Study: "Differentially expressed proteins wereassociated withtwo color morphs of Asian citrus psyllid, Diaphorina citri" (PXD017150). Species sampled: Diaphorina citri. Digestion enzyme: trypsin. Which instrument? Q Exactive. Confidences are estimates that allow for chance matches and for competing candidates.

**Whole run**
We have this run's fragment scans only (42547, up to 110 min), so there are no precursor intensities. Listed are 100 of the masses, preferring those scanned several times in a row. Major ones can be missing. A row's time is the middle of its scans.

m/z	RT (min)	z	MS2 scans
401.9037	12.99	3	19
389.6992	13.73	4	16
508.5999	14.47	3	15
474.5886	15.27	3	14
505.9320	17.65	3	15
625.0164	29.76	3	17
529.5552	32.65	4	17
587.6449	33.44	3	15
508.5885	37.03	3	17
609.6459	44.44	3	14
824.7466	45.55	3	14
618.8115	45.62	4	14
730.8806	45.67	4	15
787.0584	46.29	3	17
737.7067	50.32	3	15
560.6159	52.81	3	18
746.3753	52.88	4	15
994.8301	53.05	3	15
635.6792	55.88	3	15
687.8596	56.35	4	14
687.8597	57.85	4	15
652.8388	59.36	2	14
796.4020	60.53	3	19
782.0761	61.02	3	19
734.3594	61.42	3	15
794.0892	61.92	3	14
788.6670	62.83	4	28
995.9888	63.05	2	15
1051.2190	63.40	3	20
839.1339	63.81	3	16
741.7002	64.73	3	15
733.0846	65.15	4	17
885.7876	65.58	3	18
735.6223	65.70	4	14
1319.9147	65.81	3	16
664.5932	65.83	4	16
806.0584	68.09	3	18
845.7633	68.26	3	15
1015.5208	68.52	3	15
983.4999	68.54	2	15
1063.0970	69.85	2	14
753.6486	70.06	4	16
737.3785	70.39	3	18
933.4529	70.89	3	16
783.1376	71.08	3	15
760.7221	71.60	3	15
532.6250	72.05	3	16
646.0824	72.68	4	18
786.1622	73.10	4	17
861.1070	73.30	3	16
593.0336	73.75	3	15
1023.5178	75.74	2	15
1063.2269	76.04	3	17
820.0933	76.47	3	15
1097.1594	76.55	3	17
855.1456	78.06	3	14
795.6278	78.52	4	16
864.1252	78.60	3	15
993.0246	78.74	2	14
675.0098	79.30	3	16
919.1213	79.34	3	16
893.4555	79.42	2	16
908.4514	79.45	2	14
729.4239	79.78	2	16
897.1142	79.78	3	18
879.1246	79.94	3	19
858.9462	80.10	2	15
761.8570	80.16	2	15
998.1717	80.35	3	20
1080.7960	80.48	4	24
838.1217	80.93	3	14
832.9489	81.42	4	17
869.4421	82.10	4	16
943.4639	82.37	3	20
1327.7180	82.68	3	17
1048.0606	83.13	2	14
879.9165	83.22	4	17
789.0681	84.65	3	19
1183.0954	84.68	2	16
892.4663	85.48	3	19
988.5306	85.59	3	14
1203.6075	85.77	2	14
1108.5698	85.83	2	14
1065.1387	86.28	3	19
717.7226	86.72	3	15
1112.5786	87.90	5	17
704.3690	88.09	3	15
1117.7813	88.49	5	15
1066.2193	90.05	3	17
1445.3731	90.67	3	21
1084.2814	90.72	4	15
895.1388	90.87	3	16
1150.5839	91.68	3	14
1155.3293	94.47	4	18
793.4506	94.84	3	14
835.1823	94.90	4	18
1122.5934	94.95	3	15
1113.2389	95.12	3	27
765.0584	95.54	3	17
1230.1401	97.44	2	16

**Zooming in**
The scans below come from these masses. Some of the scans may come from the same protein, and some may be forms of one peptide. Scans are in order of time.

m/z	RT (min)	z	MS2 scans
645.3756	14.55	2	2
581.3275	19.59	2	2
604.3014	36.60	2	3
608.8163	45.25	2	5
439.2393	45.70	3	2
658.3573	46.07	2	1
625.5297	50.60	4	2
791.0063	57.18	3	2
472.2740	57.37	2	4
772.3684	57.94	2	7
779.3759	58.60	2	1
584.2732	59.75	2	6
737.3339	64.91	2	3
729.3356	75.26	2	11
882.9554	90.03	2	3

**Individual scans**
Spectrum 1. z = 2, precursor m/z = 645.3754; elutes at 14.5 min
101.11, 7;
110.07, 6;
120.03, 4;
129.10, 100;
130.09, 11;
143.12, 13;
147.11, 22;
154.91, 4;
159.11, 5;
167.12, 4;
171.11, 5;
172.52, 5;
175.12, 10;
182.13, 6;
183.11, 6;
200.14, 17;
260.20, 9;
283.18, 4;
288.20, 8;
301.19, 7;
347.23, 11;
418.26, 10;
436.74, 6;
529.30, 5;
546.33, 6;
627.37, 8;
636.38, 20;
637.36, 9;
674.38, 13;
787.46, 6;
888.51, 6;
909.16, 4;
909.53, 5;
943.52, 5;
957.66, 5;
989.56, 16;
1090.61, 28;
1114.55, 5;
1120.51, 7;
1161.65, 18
Identified fragments: y1 +K at 147.11, y2 +L at 260.20, y3 +S at 347.23, y4 +A at 418.26, y5 +Q at 546.33, y6 +Q at 674.38, y7 +L at 787.46, y8 +T at 888.51, y9 +T at 989.56, y10 +T at 1090.61, y11 +A at 1161.65, b2 +KA at 200.14, b3 +T at 301.19, b8^2 at 436.74, b9 +A at 943.52, y1-H2O at 129.10, y1-NH3 at 130.09, y5-NH3 at 529.30, b2-H2O at 182.13, b2-NH3 at 183.11, b3-H2O at 283.18, a1 at 101.11, precursor-H2O^2 at 636.38
Best candidate: KATTTLQQASLK
How sure: high

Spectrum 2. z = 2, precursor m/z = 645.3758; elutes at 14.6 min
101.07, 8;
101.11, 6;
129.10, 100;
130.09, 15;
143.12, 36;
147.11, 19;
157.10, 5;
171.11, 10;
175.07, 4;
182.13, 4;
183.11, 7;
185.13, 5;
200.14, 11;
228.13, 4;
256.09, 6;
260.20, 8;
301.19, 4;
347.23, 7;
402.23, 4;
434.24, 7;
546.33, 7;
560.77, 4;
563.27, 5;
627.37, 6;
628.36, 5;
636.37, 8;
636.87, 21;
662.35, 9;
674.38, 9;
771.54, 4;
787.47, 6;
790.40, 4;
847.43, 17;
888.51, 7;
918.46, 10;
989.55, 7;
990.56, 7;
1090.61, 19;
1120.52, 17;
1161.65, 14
Same precursor as scan 1 and at about the same time. Recurring here: that scan's y3, y5, y6, y7, y8, y9, y10 and y11.
Identified fragments: y1 +K at 147.11, y2 +L at 260.20, y3 +S at 347.23, y5 +QA at 546.33, y6 +Q at 674.38, y7 +L at 787.47, y8 +T at 888.51, y9 +T at 989.55, y10 +T at 1090.61, y11 +A at 1161.65, b2 +KA at 200.14, b3 +T at 301.19, b4 +T at 402.23, y1-H2O at 129.10, y1-NH3 at 130.09, b2-H2O at 182.13, b2-NH3 at 183.11, a1 at 101.11, precursor-H2O^2 at 636.37, imm(Q) at 101.07, y9 isotope at 990.56
Best candidate: KATTTLQQASLK
How sure: high

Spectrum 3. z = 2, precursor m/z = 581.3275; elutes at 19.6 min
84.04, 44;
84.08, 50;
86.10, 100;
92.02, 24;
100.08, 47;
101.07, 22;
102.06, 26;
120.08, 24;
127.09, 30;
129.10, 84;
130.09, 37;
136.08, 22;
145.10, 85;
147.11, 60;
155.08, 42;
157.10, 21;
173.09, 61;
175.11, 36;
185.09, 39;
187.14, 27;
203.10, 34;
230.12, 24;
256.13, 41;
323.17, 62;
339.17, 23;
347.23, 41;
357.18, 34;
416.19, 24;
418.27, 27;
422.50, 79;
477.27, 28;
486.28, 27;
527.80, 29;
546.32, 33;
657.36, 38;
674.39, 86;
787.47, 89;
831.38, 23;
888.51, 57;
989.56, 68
Against scan 1, the neutral mass is about 128.10 Da lighter. Shared peaks include scan 1's y1, y3, y4, y5, y6, y7, y8 and y9. Shifted by that mass: that scan's b3 to 173.09 (b2 here).
Identified fragments: y1 +K at 147.11, y3 +SL at 347.23, y4 +A at 418.27, y5 +Q at 546.32, y6 +Q at 674.39, y7 +L at 787.47, y8 +T at 888.51, y9 +T at 989.56, b2 +AT at 173.09, y1-H2O at 129.10, y1-NH3 at 130.09, y6-NH3 at 657.36, y9-H2O^2 at 486.28, b2-H2O at 155.08, b3-H2O at 256.13, b4-H2O at 357.18, a2 at 145.10, int. TT-CO at 175.11, int. TT-H2O at 185.09, int. TT at 203.10, imm(Q-NH3) at 84.04, imm(K-NH3) at 84.08, imm(L/I) at 86.10, imm(Q) at 101.07
Best candidate: ATTTLQQASLK
How sure: high

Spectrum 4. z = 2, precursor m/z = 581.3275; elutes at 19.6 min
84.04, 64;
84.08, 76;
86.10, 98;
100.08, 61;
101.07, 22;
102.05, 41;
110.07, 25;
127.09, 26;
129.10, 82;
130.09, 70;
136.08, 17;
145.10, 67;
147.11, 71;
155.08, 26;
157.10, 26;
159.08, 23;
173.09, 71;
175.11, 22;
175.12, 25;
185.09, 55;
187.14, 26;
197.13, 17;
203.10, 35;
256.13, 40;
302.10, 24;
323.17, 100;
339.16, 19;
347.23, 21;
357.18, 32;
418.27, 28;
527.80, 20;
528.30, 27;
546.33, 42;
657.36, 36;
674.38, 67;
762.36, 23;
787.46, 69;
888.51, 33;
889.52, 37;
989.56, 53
The same precursor as scan 3 and at about the same time. The peaks in common include scan 3's y1, y3, y4, y5, y6, y7, y8 and y9.
Identified fragments: y1 +K at 147.11, y3 +SL at 347.23, y4 +A at 418.27, y5 +Q at 546.33, y6 +Q at 674.38, y7 +L at 787.46, y8 +T at 888.51, y9 +T at 989.56, b2 +AT at 173.09, y1-H2O at 129.10, y1-NH3 at 130.09, y6-NH3 at 657.36, b2-H2O at 155.08, b3-H2O at 256.13, b4-H2O at 357.18, a2 at 145.10, int. AS at 159.08, int. TT-CO at 175.11, int. TT-H2O at 185.09, int. TT at 203.10, imm(Q-NH3) at 84.04, imm(K-NH3) at 84.08, imm(L/I) at 86.10, imm(Q) at 101.07
Best candidate: ATTTLQQASLK
How sure: high

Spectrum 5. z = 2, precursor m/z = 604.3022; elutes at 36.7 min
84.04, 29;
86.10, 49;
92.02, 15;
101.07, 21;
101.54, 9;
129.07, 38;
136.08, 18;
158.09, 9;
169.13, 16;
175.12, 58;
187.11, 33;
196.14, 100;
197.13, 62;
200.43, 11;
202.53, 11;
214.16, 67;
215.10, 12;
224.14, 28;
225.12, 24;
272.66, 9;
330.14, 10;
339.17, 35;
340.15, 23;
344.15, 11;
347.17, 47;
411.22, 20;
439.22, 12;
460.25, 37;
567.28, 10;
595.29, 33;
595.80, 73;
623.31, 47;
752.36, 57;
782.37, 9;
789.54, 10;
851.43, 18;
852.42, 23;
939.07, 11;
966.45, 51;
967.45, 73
Identified fragments: y1 +R at 175.12, y3 +GD at 347.17, y4 +I at 460.25, y5 +Y at 623.31, y6 +E at 752.36, y7 +V at 851.43, y8 +D at 966.45, y1-NH3 at 158.09, y3-NH3 at 330.14, b2-H2O at 224.14, b2-NH3 at 225.12, b3-H2O at 339.17, b3-NH3 at 340.15, b4-NH3 at 439.22, b5-H2O at 567.28, a1 at 101.07, a2 at 214.16, precursor-H2O^2 at 595.29, int. DV-CO at 187.11, int. DV at 215.10, int. DVE at 344.15, imm(E-H2O) at 84.04, imm(L/I) at 86.10, imm(Y) at 136.08
Best candidate: QIDVEYIGDR
How sure: high

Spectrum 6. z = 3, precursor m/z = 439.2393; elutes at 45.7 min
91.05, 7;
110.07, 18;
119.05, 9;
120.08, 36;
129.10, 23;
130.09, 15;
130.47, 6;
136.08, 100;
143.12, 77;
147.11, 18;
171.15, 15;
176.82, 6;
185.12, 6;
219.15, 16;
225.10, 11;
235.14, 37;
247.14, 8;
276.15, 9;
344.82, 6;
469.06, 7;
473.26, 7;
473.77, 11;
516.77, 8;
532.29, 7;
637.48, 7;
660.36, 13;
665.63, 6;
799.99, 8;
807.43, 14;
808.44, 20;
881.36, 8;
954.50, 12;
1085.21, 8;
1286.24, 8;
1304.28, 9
Identified fragments: y1 +K at 147.11, y2 +E at 276.15, y5 +IRD at 660.36, y6 +F at 807.43, y7 +F at 954.50, y1-H2O at 129.10, y1-NH3 at 130.09, a2 at 235.14, int. VF-CO at 219.15, int. VF at 247.14, int. FIRD at 532.29, imm(F) at 120.08, imm(Y) at 136.08
Best candidate: YVVFFIRDEK
How sure: high

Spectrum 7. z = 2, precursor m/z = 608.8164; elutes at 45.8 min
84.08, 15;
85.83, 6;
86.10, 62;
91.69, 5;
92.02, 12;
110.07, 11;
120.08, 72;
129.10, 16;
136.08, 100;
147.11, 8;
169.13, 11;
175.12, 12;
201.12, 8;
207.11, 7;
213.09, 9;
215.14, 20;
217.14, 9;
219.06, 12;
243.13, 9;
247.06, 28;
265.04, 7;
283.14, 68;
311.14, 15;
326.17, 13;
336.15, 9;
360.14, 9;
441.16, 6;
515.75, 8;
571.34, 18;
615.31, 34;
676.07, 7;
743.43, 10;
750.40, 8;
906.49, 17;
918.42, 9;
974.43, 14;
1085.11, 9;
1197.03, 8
Identified fragments: nothing assigned
Best candidate: not identified

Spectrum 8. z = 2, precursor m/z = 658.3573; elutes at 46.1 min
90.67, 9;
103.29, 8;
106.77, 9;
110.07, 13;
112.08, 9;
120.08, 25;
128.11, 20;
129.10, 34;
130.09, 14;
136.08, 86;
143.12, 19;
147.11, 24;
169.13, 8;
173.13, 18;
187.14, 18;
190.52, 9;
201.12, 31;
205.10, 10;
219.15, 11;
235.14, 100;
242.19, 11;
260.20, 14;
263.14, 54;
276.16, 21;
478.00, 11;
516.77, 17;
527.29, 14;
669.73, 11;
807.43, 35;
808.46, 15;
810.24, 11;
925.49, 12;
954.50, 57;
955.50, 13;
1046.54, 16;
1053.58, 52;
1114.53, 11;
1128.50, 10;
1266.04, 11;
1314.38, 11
The same neutral mass as scan 6, in a different charge state and at about the same time. Shared peaks include scan 6's y1, y2, y6 and y7.
Identified fragments: y1 +K at 147.11, y2 +E at 276.16, y6 at 807.43, y7 +F at 954.50, y8 +V at 1053.58, y8^2 at 527.29, b2 +YV at 263.14, y1-H2O at 129.10, y1-NH3 at 130.09, a2 at 235.14, imm(F) at 120.08, imm(Y) at 136.08
Best candidate: YVVFFIRDEK
How sure: high

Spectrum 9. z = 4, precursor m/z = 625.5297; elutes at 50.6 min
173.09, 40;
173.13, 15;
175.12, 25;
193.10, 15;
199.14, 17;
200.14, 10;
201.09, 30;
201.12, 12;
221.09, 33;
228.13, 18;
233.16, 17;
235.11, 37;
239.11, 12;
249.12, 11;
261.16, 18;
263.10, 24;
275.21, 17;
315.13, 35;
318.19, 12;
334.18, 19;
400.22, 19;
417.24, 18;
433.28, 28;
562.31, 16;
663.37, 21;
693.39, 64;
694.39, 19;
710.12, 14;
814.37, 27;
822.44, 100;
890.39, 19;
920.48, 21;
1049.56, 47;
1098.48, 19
Identified fragments: y2 +KK at 275.21, y4 +AS at 433.28, y6 +TE at 663.37, y14^2 at 814.37, b2 +YG at 221.09, b3 +L at 334.18, a2 at 193.10
Best candidate: YGLFDFEYTHQC(+45.99)QGTTEASKK
How sure: fairly high
Another precursor seems to contribute: AENLEYLLER [z=2] - y1 at 175.12, b2 at 201.09, b3 at 315.13, y5 at 693.39, y6 at 822.44, y8 at 1049.56

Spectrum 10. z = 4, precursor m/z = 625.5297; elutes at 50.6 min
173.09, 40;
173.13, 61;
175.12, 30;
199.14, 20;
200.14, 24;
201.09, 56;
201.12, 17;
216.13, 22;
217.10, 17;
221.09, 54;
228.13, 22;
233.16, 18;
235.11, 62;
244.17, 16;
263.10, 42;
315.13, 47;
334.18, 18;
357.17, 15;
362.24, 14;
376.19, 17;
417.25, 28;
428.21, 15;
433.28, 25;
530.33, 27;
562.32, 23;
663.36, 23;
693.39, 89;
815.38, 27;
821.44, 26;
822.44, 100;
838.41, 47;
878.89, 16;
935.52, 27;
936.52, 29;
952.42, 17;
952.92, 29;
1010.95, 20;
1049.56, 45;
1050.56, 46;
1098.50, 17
Same precursor as scan 9 and at about the same time. Shared peaks include that scan's b2, b3, y4 and y6.
Identified fragments: y3 +SKK at 362.24, y4 +A at 433.28, y5 +E at 562.32, y6 +T at 663.36, y8 +GT at 821.44, y10 +C(+45.99)Q at 1098.50, y15^2 at 878.89, y16^2 +F at 952.42, b2 +YG at 221.09, b3 +L at 334.18, y16^2 isotope at 952.92
Best candidate: YGLFDFEYTHQC(+45.99)QGTTEASKK
How sure: high
Another precursor seems to contribute: AENLEYLLER [z=2] - y1 at 175.12, b2 at 201.09, b3 at 315.13, y3 at 417.25, b4 at 428.21, y4 at 530.33, y5 at 693.39, y6 at 822.44, y7 at 935.52, y8 at 1049.56

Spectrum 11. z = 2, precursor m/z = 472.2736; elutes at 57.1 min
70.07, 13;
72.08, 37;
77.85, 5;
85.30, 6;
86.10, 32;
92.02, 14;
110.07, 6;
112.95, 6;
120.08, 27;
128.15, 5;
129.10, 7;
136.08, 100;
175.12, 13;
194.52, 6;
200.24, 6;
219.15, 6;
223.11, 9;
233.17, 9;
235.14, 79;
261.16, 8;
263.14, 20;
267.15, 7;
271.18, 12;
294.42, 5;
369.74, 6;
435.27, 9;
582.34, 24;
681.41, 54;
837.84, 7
Relative to scan 8, this peptide measures about 372.17 Da lighter. Shared peaks include that scan's b2. Shifted by that mass: that scan's y6 to 435.27 (y3 here), y7 to 582.34 (y4 here), y8 to 681.41 (y5 here).
Identified fragments: y1 +R at 175.12, y3 +FI at 435.27, y4 +F at 582.34, y5 +V at 681.41, b2 +YV at 263.14, y2-NH3 at 271.18, a2 at 235.14, int. FI-CO at 233.17, int. FI at 261.16, imm(V) at 72.08, imm(L/I) at 86.10, imm(F) at 120.08, imm(Y) at 136.08
Best candidate: YVVFFIR
How sure: high

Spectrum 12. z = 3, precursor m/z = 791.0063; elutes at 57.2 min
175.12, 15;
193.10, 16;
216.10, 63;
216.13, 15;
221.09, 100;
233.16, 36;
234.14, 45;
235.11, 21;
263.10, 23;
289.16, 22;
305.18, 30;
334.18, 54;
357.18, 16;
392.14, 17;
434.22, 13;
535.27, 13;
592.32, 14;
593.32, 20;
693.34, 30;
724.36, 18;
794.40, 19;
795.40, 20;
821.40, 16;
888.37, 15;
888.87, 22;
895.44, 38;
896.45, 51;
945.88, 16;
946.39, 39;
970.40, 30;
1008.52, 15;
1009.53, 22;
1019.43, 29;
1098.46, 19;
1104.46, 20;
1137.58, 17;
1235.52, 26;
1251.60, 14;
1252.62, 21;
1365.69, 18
Relative to scan 9, this peptide measures about 128.09 Da lighter. Recurring here: that scan's b2 and b3. Moved by the same mass: scan 9's y4 to 305.18 (y3 here), y6 to 535.27 (y5 here).
Identified fragments: y2 +SK at 234.14, y3 +A at 305.18, y4 +E at 434.22, y5 +T at 535.27, y7 +GT at 693.34, y8 +Q at 821.40, y9 +C(+45.99) at 970.40, y10 +Q at 1098.46, y11 +H at 1235.52, y15^2 at 888.37, y16^2 +D at 945.88, y17^2 +F at 1019.43, y19^2 +GL at 1104.46, b2 +YG at 221.09, b3 +L at 334.18, y2-H2O at 216.13, a2 at 193.10, int. FD-CO at 235.11, int. FD at 263.10, int. DFE at 392.14, y15^2 isotope at 888.87
Best candidate: YGLFDFEYTHQC(+45.99)QGTTEASK
How sure: high

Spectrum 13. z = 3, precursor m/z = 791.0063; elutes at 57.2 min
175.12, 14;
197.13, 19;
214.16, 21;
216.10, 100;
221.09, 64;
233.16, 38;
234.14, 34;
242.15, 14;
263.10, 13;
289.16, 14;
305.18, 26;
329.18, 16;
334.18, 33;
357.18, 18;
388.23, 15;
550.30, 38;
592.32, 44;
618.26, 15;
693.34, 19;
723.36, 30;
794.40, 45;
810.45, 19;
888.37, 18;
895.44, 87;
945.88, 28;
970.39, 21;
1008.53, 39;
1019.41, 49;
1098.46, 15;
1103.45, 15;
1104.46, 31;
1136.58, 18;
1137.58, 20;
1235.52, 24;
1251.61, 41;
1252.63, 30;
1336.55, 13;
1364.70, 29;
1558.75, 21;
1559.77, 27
The same precursor as scan 12 and at about the same time. The peaks in common include scan 12's y7, y9, y10, y11, y15^2, y16^2, y17^2 and y19^2.
Identified fragments: y2 +SK at 234.14, y3 +A at 305.18, y7 at 693.34, y9 +C(+45.99)Q at 970.39, y10 +Q at 1098.46, y11 +H at 1235.52, y11^2 at 618.26, y12 +T at 1336.55, y15^2 +FEY at 888.37, y16^2 +D at 945.88, y17^2 +F at 1019.41, y19^2 +GL at 1104.46, b2 +YG at 221.09, b3 +L at 334.18
Best candidate: YGLFDFEYTHQC(+45.99)QGTTEASK
How sure: high

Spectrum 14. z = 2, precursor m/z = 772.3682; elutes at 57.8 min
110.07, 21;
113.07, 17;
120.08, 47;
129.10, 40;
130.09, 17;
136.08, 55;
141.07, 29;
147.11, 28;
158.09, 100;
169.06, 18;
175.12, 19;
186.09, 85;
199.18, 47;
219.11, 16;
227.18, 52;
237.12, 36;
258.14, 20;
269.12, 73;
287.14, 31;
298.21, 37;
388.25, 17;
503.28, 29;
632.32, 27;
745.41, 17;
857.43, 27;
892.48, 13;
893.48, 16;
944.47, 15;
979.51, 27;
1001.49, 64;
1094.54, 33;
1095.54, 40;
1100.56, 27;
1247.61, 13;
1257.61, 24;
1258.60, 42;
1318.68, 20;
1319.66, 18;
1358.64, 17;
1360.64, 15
Identified fragments: y1 +K at 147.11, y3 +LQ at 388.25, y4 +D at 503.28, y5 +E at 632.32, y6 +L at 745.41, y7 +F at 892.48, y8 +S at 979.51, y9 +D at 1094.54, y11 +TY at 1358.64, b2 +NA at 186.09, b3 +T at 287.14, y1-H2O at 129.10, y1-NH3 at 130.09, y2-NH3 at 258.14, b2-NH3 at 169.06, b3-H2O at 269.12, a2 at 158.09, imm(F) at 120.08, imm(Y) at 136.08, y9 isotope at 1095.54
Best candidate: NATYDSFLEDLQK
How sure: high

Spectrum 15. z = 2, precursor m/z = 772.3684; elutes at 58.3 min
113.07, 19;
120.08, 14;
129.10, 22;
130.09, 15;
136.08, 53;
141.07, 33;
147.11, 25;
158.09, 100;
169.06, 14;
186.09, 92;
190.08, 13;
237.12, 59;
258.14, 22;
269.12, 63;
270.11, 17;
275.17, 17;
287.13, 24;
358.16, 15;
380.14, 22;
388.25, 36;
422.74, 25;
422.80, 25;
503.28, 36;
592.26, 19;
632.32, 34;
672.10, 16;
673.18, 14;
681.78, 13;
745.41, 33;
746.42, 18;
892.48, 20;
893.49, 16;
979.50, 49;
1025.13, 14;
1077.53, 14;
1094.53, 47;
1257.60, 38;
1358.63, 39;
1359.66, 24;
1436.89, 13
Same precursor as scan 14 and at about the same time. Shared peaks include that scan's y3, y4, y5, y6, y7, y8, y9 and y11.
Identified fragments: y1 +K at 147.11, y2 +Q at 275.17, y3 +L at 388.25, y4 +D at 503.28, y5 +E at 632.32, y6 +L at 745.41, y7 +F at 892.48, y8 +S at 979.50, y9 +D at 1094.53, y10 +Y at 1257.60, y11 +T at 1358.63, b2 +NA at 186.09, b3 +T at 287.13, y1-H2O at 129.10, y1-NH3 at 130.09, y2-NH3 at 258.14, y9-NH3 at 1077.53, b2-NH3 at 169.06, b3-H2O at 269.12, b3-NH3 at 270.11, a2 at 158.09, int. LED at 358.16, int. TYD at 380.14, imm(F) at 120.08, imm(Y) at 136.08
Best candidate: NATYDSFLEDLQK
How sure: high

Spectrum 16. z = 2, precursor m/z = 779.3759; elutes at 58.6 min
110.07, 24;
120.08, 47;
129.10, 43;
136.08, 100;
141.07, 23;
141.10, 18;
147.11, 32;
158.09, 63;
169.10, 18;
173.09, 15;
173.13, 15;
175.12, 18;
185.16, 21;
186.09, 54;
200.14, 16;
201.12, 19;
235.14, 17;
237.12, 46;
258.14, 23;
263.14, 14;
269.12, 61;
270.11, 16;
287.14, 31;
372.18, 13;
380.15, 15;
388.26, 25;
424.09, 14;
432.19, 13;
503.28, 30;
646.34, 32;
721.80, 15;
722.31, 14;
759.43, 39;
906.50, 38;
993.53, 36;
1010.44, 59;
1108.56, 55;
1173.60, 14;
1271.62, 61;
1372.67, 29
Relative to scan 15, this peptide measures about 14.02 Da heavier. Recurring here: that scan's b2, b3, y1, y3 and y4. Shifted by that mass: scan 15's y5 to 646.34, y6 to 759.43, y7 to 906.50, y8 to 993.53, y9 to 1108.56.
Identified fragments: y1 +K at 147.11, y3 +LQ at 388.26, y4 +D at 503.28, y5 +E(+14.02) at 646.34, y6 +L at 759.43, y7 +F at 906.50, y8 +S at 993.53, y9 +D at 1108.56, y10 +Y at 1271.62, y11 +T at 1372.67, b2 +NA at 186.09, b3 +T at 287.14, y1-H2O at 129.10, y2-NH3 at 258.14, b3-H2O at 269.12, b3-NH3 at 270.11, b4-H2O at 432.19, a2 at 158.09, int. AT at 173.09, int. LE(+14.02)D at 372.18, int. TYD at 380.15, imm(F) at 120.08, imm(Y) at 136.08
Best candidate: NATYDSFLE(+14.02)DLQK
How sure: fairly high

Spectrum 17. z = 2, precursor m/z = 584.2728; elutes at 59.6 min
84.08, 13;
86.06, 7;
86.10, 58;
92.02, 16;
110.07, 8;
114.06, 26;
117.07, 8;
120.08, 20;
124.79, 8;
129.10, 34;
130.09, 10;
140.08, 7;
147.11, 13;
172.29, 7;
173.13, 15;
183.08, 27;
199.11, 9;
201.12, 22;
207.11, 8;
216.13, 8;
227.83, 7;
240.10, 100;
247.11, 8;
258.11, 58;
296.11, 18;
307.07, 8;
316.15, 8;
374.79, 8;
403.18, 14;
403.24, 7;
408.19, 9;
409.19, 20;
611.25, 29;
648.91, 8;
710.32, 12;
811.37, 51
Identified fragments: y1 +K at 147.11, y2 +C(+45.99) at 296.11, y3 +I at 409.19, y5 +SD at 611.25, y6 +V at 710.32, y7 +T at 811.37, b1 +(+42.01)-A at 114.06, b3 +SG at 258.11, y1-H2O at 129.10, y1-NH3 at 130.09, b2-H2O at 183.08, b3-H2O at 240.10, a1 at 86.06, int. VT-CO at 173.13, int. VT at 201.12, int. SDI at 316.15, int. TVSD at 403.18, imm(K-NH3) at 84.08, imm(L/I) at 86.10
Best candidate: (+42.01)-ASGVTVSDIC(+45.99)K
How sure: high

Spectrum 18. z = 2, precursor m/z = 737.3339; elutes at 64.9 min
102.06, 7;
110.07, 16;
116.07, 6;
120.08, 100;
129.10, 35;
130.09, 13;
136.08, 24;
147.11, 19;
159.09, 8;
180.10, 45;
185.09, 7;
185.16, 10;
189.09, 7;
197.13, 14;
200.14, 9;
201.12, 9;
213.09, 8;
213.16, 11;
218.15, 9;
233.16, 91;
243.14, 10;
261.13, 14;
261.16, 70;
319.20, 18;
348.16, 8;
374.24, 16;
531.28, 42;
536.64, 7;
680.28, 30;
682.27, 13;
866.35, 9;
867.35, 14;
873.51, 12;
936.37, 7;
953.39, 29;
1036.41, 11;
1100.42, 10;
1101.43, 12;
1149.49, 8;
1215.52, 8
Identified fragments: y1 +K at 147.11, y2 +A at 218.15, y3 +T at 319.20, y5 +PD at 531.28, y6 +C(+45.99) at 680.28, y7 +W at 866.35, y8 +S at 953.39, y9 +M(+15.99) at 1100.42, b2 +LF at 261.16, b3 +L at 374.24, y1-H2O at 129.10, y1-NH3 at 130.09, y2-H2O at 200.14, y2-NH3 at 201.12, y8-NH3 at 936.37, a2 at 233.16, int. PD-CO at 185.09, int. PD at 213.09, int. LM(+15.99) at 261.13, imm(F) at 120.08, imm(W) at 159.09
Best candidate: LFLM(+15.99)SWC(+45.99)PDTAK
How sure: high

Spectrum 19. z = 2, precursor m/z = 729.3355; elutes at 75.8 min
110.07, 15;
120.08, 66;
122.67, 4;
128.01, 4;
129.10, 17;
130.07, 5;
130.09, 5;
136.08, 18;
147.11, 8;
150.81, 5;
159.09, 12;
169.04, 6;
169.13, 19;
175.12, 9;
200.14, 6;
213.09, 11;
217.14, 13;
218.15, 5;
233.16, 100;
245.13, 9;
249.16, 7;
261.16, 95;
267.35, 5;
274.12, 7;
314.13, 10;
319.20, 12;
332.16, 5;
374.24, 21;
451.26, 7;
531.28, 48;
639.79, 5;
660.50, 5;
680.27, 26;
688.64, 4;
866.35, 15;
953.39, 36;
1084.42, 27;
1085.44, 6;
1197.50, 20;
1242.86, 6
Against scan 18, this peptide measures about 16.00 Da lighter. Shared peaks include scan 18's b3, y1, y2, y3, y5, y6, y7 and y8. Moved by the same mass: that scan's y9 to 1084.42.
Identified fragments: y1 +K at 147.11, y2 +A at 218.15, y3 +T at 319.20, y5 +PD at 531.28, y6 +C(+45.99) at 680.27, y7 +W at 866.35, y8 +S at 953.39, y9 +M at 1084.42, y10 +L at 1197.50, b2 +LF at 261.16, b3 +L at 374.24, y1-H2O at 129.10, y1-NH3 at 130.09, y2-H2O at 200.14, a2 at 233.16, int. PD at 213.09, int. LM-CO at 217.14, int. LM at 245.13, int. SW at 274.12, int. PDT at 314.13, int. LMS at 332.16, imm(F) at 120.08, imm(W) at 159.09
Best candidate: LFLMSWC(+45.99)PDTAK
How sure: high

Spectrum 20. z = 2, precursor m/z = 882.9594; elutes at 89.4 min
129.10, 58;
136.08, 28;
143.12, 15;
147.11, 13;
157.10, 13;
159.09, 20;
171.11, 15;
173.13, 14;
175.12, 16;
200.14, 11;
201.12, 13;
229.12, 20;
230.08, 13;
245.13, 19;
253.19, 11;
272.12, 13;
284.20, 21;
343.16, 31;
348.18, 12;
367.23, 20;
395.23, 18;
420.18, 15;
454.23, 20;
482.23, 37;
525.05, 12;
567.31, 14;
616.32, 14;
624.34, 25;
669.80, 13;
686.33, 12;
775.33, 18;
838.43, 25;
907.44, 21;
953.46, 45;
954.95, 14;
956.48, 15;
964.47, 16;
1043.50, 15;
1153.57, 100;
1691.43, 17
Identified fragments: nothing assigned
Best candidate: none found

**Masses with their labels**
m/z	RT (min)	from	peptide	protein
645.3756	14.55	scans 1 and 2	KATTTLQQASLK	Heat shock 70 kDa protein cognate 5 isoform X1 (A0A1S4EGT6)
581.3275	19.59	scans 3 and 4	ATTTLQQASLK	Heat shock 70 kDa protein cognate 5 isoform X1 (A0A1S4EGT6)
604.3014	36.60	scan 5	QIDVEYIGDR	Cofilin/actin-depolymerizing factor homolog isoform X1 (A0A1S3D1A8)
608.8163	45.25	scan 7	no label	-
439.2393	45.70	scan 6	YVVFFIRDEK	Cofilin/actin-depolymerizing factor homolog isoform X1 (A0A1S3D1A8)
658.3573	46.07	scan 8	YVVFFIRDEK	Cofilin/actin-depolymerizing factor homolog isoform X1 (A0A1S3D1A8)
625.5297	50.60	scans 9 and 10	YGLFDFEYTHQC(+45.99)QGTTEASKK	Cofilin/actin-depolymerizing factor homolog isoform X1 (A0A1S3D1A8)
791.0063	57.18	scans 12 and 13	YGLFDFEYTHQC(+45.99)QGTTEASK	Cofilin/actin-depolymerizing factor homolog isoform X1 (A0A1S3D1A8)
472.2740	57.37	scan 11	YVVFFIR	Cofilin/actin-depolymerizing factor homolog isoform X1 (A0A1S3D1A8)
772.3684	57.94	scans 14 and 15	NATYDSFLEDLQK	Cofilin/actin-depolymerizing factor homolog isoform X1 (A0A1S3D1A8)
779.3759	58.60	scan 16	NATYDSFLE(+14.02)DLQK	Cofilin/actin-depolymerizing factor homolog isoform X1 (A0A1S3D1A8)
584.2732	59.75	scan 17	(+42.01)-ASGVTVSDIC(+45.99)K	Cofilin/actin-depolymerizing factor homolog isoform X1 (A0A1S3D1A8)
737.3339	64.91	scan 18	LFLM(+15.99)SWC(+45.99)PDTAK	Cofilin/actin-depolymerizing factor homolog isoform X1 (A0A1S3D1A8)
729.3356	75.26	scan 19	LFLMSWC(+45.99)PDTAK	Cofilin/actin-depolymerizing factor homolog isoform X1 (A0A1S3D1A8)
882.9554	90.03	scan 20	no label	-

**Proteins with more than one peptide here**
- Scans 1, 2, 3 and 4: 2 peptides of Heat shock 70 kDa protein cognate 5 isoform X1 (LOC103513529, A0A1S4EGT6). These scans cover residues 640-651 of its 692 residues.
- Scans 5, 6, 8, 9, 10, 11, 12, 13, 14, 15, 16, 17, 18 and 19: 8 peptides of Cofilin/actin-depolymerizing factor homolog isoform X1 (LOC103509384, A0A1S3D1A8). These scans cover residues 2-12, 26-58, 66-86 and 89-100 of its 128 residues.